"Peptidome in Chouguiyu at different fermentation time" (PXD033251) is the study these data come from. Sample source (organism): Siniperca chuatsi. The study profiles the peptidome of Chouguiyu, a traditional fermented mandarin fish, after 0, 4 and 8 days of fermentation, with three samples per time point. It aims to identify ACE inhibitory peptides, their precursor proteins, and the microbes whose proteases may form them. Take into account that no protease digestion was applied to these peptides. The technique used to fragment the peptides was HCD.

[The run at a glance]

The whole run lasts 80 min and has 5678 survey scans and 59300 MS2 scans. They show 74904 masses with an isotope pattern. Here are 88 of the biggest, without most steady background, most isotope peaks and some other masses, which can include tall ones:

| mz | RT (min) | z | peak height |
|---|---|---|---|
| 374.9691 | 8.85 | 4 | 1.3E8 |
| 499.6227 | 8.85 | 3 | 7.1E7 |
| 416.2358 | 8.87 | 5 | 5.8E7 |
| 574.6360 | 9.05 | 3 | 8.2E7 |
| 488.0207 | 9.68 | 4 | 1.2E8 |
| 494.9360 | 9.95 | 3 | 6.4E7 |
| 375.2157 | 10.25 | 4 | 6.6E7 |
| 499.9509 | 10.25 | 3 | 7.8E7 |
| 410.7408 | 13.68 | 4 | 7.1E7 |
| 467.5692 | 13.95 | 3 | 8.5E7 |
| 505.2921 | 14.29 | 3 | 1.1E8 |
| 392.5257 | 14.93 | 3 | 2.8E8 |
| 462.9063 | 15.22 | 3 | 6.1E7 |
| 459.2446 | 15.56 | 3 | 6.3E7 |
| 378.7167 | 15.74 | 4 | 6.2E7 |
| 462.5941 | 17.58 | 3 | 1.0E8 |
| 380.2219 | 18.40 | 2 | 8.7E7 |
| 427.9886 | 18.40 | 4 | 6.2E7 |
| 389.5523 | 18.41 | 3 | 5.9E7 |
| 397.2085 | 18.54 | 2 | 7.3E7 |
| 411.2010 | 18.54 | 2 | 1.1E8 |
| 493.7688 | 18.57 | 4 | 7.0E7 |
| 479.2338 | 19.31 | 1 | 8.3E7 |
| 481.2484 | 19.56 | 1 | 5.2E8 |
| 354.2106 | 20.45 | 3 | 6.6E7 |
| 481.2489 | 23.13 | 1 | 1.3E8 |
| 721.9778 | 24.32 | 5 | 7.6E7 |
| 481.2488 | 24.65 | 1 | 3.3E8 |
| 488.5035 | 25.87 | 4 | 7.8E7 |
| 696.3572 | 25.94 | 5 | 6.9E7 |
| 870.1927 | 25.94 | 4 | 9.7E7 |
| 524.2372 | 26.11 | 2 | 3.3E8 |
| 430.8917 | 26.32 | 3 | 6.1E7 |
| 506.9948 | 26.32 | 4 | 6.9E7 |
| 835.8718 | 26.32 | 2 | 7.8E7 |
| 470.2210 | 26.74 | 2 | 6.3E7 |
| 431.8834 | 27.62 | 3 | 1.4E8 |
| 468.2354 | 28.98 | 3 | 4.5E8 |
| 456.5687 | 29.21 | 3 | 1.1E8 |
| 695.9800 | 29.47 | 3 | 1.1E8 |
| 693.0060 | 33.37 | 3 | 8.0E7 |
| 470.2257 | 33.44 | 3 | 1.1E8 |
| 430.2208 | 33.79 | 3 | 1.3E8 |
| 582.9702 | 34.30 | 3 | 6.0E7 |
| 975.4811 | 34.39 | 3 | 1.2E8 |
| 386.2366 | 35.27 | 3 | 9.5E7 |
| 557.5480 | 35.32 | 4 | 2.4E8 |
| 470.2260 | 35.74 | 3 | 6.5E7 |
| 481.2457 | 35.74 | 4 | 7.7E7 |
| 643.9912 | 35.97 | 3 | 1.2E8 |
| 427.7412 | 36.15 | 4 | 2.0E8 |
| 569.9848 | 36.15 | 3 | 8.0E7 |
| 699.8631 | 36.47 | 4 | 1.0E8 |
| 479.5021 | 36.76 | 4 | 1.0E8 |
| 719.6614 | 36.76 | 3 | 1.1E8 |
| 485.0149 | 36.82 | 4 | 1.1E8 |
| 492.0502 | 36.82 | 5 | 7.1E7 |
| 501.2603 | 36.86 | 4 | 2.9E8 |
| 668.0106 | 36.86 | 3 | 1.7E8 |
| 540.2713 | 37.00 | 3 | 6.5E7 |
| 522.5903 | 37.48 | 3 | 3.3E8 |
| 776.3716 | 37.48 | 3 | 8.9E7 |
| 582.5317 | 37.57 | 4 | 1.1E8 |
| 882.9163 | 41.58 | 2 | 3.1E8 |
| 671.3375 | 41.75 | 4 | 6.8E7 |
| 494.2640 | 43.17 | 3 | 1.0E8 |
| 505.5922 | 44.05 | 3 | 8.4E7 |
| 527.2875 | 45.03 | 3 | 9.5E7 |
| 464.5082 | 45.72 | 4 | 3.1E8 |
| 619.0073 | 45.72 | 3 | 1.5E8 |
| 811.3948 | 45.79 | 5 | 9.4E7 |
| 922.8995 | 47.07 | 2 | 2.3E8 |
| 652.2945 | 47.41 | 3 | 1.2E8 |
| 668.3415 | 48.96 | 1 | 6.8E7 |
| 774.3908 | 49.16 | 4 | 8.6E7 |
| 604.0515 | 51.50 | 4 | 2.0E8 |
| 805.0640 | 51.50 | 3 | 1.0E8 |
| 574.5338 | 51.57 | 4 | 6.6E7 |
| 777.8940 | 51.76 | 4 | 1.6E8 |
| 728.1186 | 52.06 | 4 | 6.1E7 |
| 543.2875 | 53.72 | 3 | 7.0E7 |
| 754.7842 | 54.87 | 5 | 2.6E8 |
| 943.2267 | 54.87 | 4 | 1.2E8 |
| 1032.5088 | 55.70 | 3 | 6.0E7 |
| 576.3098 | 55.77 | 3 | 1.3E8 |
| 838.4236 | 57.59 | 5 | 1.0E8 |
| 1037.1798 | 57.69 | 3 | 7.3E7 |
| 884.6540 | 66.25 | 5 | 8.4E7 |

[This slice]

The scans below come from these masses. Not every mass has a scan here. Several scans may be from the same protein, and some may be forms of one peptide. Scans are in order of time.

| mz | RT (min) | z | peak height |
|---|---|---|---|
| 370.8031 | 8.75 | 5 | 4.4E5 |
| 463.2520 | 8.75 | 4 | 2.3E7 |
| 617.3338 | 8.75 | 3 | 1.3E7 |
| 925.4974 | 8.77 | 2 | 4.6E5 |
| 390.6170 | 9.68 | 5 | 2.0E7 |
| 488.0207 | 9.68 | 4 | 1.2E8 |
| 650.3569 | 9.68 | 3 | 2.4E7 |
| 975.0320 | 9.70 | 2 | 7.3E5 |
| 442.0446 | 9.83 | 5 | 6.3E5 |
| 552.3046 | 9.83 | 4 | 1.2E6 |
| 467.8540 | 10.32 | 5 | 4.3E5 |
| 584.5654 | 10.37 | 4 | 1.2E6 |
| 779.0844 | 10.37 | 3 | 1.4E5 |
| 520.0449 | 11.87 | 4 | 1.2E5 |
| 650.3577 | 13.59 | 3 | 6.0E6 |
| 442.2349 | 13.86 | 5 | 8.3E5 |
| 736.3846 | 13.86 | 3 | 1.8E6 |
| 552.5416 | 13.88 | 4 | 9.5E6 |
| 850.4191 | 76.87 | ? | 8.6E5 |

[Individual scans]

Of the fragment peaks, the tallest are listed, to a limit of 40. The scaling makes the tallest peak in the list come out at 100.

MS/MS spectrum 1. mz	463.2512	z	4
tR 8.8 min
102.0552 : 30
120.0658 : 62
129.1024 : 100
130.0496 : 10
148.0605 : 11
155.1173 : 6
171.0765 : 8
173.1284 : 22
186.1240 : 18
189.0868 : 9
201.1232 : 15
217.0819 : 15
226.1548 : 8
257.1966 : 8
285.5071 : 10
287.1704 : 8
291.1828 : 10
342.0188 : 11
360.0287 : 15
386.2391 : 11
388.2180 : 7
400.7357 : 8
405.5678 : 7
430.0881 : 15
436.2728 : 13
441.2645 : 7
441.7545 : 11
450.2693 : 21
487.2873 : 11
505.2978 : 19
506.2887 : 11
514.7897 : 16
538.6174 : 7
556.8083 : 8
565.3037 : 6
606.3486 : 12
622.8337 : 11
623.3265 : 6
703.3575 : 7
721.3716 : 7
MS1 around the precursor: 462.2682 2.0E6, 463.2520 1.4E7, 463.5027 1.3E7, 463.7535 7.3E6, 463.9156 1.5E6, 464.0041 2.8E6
Candidate peptides:
* KKEGGKATVETDTGKTVT - 0.99
Labelled peaks:
102.0552 → y1-H2O+
120.0658 → y1+
129.1024 → b2++
186.1240 → internal GK
189.0868 → internal TD-CO
201.1232 → y2-H2O+
217.0819 → internal TD
257.1966 → b2+
287.1704 → internal TGK
386.2391 → b3+
388.2180 → internal TGKT
400.7357 → b8++
441.2645 → b9-H2O++
441.7545 → b9-NH3++
450.2693 → b9++
487.2873 → y5-H2O+
505.2978 → y5+
514.7897 → b10++
556.8083 → b11-NH3++
606.3486 → y6+
622.8337 → b12++
703.3575 → y7-H2O+
721.3716 → y7+

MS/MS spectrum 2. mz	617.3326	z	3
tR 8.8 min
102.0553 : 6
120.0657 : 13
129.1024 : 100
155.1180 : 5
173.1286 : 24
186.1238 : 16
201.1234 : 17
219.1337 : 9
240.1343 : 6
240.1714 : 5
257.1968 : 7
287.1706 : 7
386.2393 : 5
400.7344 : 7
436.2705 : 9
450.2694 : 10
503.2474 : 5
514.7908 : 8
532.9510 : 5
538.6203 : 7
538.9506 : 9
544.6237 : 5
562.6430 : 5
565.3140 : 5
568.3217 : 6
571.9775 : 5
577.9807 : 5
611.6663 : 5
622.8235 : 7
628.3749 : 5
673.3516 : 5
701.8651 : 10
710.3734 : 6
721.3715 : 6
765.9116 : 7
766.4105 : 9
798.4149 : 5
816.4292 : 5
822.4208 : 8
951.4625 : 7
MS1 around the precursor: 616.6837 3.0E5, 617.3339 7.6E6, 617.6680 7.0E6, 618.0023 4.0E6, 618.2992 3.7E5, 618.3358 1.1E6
The same neutral mass as scan 1, in a different charge state and at about the same time. The peaks in common include that scan's b2++, b3+, b8++, b9++, b10++, b12++, y1+ and y7+.
Candidate peptides:
* KKEGGKATVETDTGKTVT - 0.99
Labelled peaks:
102.0553 → y1-H2O+
120.0657 → y1+
129.1024 → b2++
186.1238 → internal GK
201.1234 → y2-H2O+
219.1337 → y2+
240.1714 → b2-NH3+
257.1968 → b2+
287.1706 → internal TGK
386.2393 → b3+
400.7344 → b8++
450.2694 → b9++
514.7908 → b10++
565.3140 → b11++
622.8235 → b12++
628.3749 → b6+
673.3516 → b13++
701.8651 → b14++
721.3715 → y7+
765.9116 → b15++
766.4105 → b15++ iso1
816.4292 → b16++
822.4208 → y8+
951.4625 → y9+

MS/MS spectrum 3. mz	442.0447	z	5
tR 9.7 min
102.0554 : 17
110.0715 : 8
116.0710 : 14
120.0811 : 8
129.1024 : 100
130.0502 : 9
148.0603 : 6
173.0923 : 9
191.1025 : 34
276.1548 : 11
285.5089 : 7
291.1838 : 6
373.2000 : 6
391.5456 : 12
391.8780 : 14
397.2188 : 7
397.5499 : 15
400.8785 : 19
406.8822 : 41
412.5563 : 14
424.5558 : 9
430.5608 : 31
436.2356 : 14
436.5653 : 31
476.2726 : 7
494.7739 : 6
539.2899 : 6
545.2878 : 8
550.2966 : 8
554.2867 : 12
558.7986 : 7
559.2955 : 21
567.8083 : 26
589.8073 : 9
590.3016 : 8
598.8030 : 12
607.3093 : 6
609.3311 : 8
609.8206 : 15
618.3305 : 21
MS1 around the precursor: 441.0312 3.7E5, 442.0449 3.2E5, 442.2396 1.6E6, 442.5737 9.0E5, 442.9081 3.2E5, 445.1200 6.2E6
Candidate peptides:
* KKEGGKATVETDTGKTVTVKE - 0.90
Labelled peaks:
102.0554 → Imm-E
129.1024 → b2++
130.0502 → y1-H2O+
148.0603 → y1+
276.1548 → y2+
436.5653 → y12+++
476.2726 → y4+
539.2899 → y10++
589.8073 → y11++

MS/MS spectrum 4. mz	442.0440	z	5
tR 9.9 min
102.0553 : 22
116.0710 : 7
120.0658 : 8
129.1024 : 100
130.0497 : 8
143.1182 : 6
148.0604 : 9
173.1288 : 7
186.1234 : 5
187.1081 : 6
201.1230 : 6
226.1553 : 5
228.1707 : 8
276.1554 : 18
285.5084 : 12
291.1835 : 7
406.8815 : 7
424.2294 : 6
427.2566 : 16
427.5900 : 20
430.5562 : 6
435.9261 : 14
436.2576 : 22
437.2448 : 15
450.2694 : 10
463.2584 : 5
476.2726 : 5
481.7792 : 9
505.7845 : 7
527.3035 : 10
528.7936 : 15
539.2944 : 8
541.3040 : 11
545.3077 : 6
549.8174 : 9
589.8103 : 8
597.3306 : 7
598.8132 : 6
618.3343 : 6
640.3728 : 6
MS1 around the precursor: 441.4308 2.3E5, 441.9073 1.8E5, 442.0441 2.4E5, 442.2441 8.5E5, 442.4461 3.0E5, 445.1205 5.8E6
The same precursor as scan 3 and at about the same time. Shared peaks include scan 3's b2++, y1+, y2+, y4+ and y10++.
Candidate peptides:
* KKEGGKATVETDTGKTVTVKE - 0.90
Labelled peaks:
102.0553 → Imm-E
129.1024 → b2++
130.0497 → y1-H2O+
148.0604 → y1+
276.1554 → y2+
450.2694 → b9++
476.2726 → y4+
481.7792 → y9++
505.7845 → b10-H2O++
539.2944 → y10++

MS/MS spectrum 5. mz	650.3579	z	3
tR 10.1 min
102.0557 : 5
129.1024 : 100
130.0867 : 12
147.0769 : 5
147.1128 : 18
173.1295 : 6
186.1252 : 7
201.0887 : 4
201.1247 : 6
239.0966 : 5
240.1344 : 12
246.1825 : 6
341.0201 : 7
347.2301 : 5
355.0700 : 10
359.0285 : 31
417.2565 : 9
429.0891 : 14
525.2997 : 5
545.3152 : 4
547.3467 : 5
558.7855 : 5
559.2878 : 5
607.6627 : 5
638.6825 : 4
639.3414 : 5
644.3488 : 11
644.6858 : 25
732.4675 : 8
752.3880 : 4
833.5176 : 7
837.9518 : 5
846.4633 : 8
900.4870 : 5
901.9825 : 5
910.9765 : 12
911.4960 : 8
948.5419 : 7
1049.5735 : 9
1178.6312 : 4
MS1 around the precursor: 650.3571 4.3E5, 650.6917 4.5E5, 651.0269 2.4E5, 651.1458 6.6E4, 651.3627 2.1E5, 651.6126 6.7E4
Candidate peptides:
* KEGGKATVETDTGKTVTVK - 0.99
Labelled peaks:
102.0557 → Imm-E
129.1024 → y1-H2O+
130.0867 → y1-NH3+
147.1128 → y1+
173.1295 → internal TV-CO
186.1252 → internal GK
201.1247 → internal TV
240.1344 → b2-H2O+
246.1825 → y2+
347.2301 → y3+
417.2565 → y8++
525.2997 → y10++
547.3467 → y5+
558.7855 → b11++
559.2878 → b11++ iso1
607.6627 → y18+++
639.3414 → y12++
644.3488 → prec-H2O+++
644.6858 → prec-NH3+++
732.4675 → y7+
752.3880 → b15++
833.5176 → y8+
837.9518 → y17-NH3++
846.4633 → y17++
900.4870 → b9+
901.9825 → b18++
910.9765 → y18++
948.5419 → y9+
1049.5735 → y10+
1178.6312 → y11+

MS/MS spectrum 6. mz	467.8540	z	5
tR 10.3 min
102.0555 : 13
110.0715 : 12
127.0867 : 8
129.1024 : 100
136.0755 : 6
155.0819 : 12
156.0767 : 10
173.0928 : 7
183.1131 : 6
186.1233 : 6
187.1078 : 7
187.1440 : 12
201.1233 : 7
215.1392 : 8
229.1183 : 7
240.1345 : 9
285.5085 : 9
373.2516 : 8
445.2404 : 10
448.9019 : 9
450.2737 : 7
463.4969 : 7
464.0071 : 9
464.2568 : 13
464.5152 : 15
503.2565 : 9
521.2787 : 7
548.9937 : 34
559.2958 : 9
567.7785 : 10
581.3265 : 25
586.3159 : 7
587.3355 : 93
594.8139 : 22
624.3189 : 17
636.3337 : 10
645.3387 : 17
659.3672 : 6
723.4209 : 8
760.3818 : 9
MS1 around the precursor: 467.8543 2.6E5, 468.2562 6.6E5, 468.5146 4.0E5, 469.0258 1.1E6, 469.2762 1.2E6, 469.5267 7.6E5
Candidate peptides:
* KKEGGKATVETDTGKTVTVKEE - 0.60
Labelled peaks:
102.0555 → Imm-E
129.1024 → b2++
450.2737 → b9++
464.2568 → prec-H2O^5
594.8139 → y11-H2O++
645.3387 → y12-H2O++

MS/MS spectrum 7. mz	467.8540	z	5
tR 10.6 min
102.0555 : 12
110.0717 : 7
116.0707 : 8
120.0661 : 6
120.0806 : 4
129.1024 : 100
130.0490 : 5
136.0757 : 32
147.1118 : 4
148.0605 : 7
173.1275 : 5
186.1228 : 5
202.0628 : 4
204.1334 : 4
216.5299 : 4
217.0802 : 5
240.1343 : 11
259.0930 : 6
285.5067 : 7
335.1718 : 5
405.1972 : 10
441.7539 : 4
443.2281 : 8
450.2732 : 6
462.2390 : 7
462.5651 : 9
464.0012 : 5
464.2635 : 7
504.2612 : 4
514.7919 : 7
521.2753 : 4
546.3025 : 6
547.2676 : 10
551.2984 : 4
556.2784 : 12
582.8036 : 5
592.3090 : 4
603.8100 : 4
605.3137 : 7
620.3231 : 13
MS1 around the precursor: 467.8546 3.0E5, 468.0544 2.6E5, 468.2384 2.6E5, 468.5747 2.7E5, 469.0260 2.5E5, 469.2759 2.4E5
Against scan 3, this peptide measures about 129.05 Da heavier. The peaks in common include scan 3's b2++ and y1+. Moved by the same mass, divided by the ion's charge: scan 3's y2+ to 405.1972 (y3+ here), y4+ to 605.3137 (y5+ here), y10++ to 603.8100 (y11++ here).
Candidate peptides:
* KKEGGKATVETDTGKTVTVKEE - 0.90
Labelled peaks:
102.0555 → Imm-E
129.1024 → b2++
130.0490 → y1-H2O+
148.0605 → y1+
186.1228 → internal GK
217.0802 → internal TD
259.0930 → y2-H2O+
405.1972 → y3+
441.7539 → b9-NH3++
450.2732 → b9++
504.2612 → y4+
514.7919 → b10++
546.3025 → y10++
603.8100 → y11++
605.3137 → y5+

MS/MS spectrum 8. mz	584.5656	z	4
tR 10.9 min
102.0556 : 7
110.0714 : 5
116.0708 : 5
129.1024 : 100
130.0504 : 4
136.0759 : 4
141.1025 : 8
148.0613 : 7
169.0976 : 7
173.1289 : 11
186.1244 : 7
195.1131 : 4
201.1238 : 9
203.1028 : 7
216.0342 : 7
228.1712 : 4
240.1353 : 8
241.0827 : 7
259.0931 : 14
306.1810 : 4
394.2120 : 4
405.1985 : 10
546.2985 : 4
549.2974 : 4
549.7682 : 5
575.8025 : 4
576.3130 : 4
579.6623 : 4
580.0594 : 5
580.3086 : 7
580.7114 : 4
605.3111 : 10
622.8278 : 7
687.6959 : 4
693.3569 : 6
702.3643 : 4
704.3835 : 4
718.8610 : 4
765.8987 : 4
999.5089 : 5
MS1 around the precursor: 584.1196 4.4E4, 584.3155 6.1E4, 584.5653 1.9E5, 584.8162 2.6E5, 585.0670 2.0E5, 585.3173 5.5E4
The same neutral mass as scan 7, at another charge and at about the same time. Shared peaks include that scan's b2++, y1+, y3+, y5+ and y10++.
Candidate peptides:
* KKEGGKATVETDTGKTVTVKEE - 0.90
Labelled peaks:
102.0556 → Imm-E
129.1024 → b2++
130.0504 → y1-H2O+
148.0613 → y1+
173.1289 → internal TV-CO
186.1244 → internal GK
201.1238 → internal TV
203.1028 → y3++
228.1712 → internal VK
259.0931 → y2-H2O+
306.1810 → b6-NH3++
394.2120 → y7-H2O++
405.1985 → y3+
546.2985 → y10++
580.0594 → prec-H2O++++
580.3086 → prec-NH3++++
605.3111 → y5+
622.8278 → b12++
704.3835 → y6+
718.8610 → y13++

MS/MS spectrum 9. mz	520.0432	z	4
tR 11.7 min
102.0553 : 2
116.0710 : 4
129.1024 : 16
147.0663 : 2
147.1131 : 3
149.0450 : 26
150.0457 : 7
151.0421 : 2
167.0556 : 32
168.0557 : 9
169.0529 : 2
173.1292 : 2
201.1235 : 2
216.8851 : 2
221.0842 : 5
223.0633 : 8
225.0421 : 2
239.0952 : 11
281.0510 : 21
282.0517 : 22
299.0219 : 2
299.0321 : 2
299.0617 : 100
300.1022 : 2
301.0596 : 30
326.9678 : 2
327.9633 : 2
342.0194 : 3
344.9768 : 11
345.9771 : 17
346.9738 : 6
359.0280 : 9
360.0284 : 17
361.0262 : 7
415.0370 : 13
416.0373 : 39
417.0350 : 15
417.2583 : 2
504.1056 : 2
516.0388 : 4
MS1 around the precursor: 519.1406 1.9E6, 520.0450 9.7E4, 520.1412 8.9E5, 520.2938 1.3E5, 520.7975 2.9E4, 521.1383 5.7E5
Against scan 4, the neutral mass is about 129.04 Da lighter. Recurring here: scan 4's b2++. Shifted by that mass, divided by the ion's charge: scan 4's y2+ to 147.1131 (y1+ here), y9++ to 417.2583 (y8++ here).
Candidate peptides:
* KKEGGKATVETDTGKTVTVK - 0.60
Labelled peaks:
102.0553 → Imm-E
129.1024 → b2++
147.1131 → y1+
417.2583 → y8++

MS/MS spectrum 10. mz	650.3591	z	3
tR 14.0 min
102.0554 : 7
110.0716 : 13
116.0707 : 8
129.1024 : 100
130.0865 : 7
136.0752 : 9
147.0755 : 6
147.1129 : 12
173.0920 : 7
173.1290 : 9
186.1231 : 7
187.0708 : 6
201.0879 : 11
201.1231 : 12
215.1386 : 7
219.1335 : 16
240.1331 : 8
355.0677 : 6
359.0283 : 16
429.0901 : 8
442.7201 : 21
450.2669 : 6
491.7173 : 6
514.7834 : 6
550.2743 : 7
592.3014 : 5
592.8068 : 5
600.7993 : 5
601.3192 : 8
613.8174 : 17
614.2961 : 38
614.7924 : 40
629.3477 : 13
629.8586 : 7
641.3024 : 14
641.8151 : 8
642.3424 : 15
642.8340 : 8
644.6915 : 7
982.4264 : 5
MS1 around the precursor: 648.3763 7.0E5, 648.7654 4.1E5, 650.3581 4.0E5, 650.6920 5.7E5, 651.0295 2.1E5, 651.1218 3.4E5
Compared with scan 2, the neutral mass is about 99.08 Da heavier. The peaks in common include that scan's b2++, b9++ and b10++.
Candidate peptides:
* KKEGGKATVETDTGKTVTV - 0.60
Labelled peaks:
102.0554 → Imm-E
129.1024 → b2++
201.1231 → y2-H2O+
219.1335 → y2+
450.2669 → b9++
514.7834 → b10++
613.8174 → b12-H2O++
644.6915 → prec-NH3+++

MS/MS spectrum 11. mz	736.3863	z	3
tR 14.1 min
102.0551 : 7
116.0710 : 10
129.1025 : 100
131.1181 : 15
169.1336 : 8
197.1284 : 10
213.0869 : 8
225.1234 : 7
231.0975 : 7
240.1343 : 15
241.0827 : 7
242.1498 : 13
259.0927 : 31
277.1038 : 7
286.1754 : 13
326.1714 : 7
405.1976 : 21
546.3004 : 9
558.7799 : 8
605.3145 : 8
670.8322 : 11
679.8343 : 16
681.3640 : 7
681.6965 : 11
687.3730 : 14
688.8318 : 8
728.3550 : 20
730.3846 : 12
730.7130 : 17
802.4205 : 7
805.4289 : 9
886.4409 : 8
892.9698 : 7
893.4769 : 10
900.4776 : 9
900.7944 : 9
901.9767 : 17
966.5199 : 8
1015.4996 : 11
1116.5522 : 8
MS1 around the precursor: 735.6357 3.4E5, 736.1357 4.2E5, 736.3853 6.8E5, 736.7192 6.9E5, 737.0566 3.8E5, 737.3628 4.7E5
Relative to scan 8, the neutral mass is about 128.10 Da lighter. Shared peaks include that scan's y3+, y5+ and y10++. Moved by the same mass, divided by the ion's charge: scan 8's b12++ to 558.7799 (b11++ here).
Candidate peptides:
* KEGGKATVETDTGKTVTVKEE - 0.90
Labelled peaks:
102.0551 → Imm-E
240.1343 → b2-H2O+
259.0927 → y2-H2O+
277.1038 → y2+
405.1976 → y3+
546.3004 → y10++
558.7799 → b11++
605.3145 → y5+
730.3846 → prec-H2O+++
730.7130 → prec-NH3+++
805.4289 → y7+
892.9698 → b18-H2O++
893.4769 → b18-H2O++ iso1
900.4776 → b9+
901.9767 → b18++
1116.5522 → b11+

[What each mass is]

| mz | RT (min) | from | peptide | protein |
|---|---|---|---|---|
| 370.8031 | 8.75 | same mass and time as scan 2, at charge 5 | KKEGGKATVETDTGKTVT | Fast skeletal muscle myosin heavy chain isoform 3 (G0YU50) |
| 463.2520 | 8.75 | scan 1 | KKEGGKATVETDTGKTVT | Fast skeletal muscle myosin heavy chain isoform 3 (G0YU50) |
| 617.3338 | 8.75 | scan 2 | KKEGGKATVETDTGKTVT | Fast skeletal muscle myosin heavy chain isoform 3 (G0YU50) |
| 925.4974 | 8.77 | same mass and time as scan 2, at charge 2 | KKEGGKATVETDTGKTVT | Fast skeletal muscle myosin heavy chain isoform 3 (G0YU50) |
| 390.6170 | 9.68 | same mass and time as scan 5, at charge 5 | KEGGKATVETDTGKTVTVK | Fast skeletal muscle myosin heavy chain isoform 3 (G0YU50) |
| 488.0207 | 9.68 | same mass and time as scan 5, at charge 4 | KEGGKATVETDTGKTVTVK | Fast skeletal muscle myosin heavy chain isoform 3 (G0YU50) |
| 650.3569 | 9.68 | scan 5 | KEGGKATVETDTGKTVTVK | Fast skeletal muscle myosin heavy chain isoform 3 (G0YU50) |
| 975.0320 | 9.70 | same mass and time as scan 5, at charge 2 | KEGGKATVETDTGKTVTVK | Fast skeletal muscle myosin heavy chain isoform 3 (G0YU50) |
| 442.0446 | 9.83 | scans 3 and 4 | KKEGGKATVETDTGKTVTVKE | Fast skeletal muscle myosin heavy chain isoform 3 (G0YU50) |
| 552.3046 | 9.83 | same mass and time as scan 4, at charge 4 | KKEGGKATVETDTGKTVTVKE | Fast skeletal muscle myosin heavy chain isoform 3 (G0YU50) |
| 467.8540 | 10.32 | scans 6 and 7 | KKEGGKATVETDTGKTVTVKEE | Fast skeletal muscle myosin heavy chain isoform 3 (G0YU50) |
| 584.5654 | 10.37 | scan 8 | KKEGGKATVETDTGKTVTVKEE | Fast skeletal muscle myosin heavy chain isoform 3 (G0YU50) |
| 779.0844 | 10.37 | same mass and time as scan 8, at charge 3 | KKEGGKATVETDTGKTVTVKEE | Fast skeletal muscle myosin heavy chain isoform 3 (G0YU50) |
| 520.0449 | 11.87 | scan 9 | KKEGGKATVETDTGKTVTVK (uncertain) | Fast skeletal muscle myosin heavy chain isoform 3 (G0YU50), if the peptide is right |
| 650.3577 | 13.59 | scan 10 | KKEGGKATVETDTGKTVTV (uncertain) | Fast skeletal muscle myosin heavy chain isoform 3 (G0YU50), if the peptide is right |
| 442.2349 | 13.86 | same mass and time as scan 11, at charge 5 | KEGGKATVETDTGKTVTVKEE | Fast skeletal muscle myosin heavy chain isoform 3 (G0YU50) |
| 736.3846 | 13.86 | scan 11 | KEGGKATVETDTGKTVTVKEE | Fast skeletal muscle myosin heavy chain isoform 3 (G0YU50) |
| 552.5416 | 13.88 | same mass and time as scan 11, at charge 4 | KEGGKATVETDTGKTVTVKEE | Fast skeletal muscle myosin heavy chain isoform 3 (G0YU50) |
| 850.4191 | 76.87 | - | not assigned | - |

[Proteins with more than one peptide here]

- Scans 1, 2, 3, 4, 5, 7, 8 and 11: 5 peptides of Fast skeletal muscle myosin heavy chain isoform 3 (G0YU50, Siniperca chuatsi). These scans cover residues 54-75 of its 1937 residues. Scans 6, 9 and 10 may belong here too.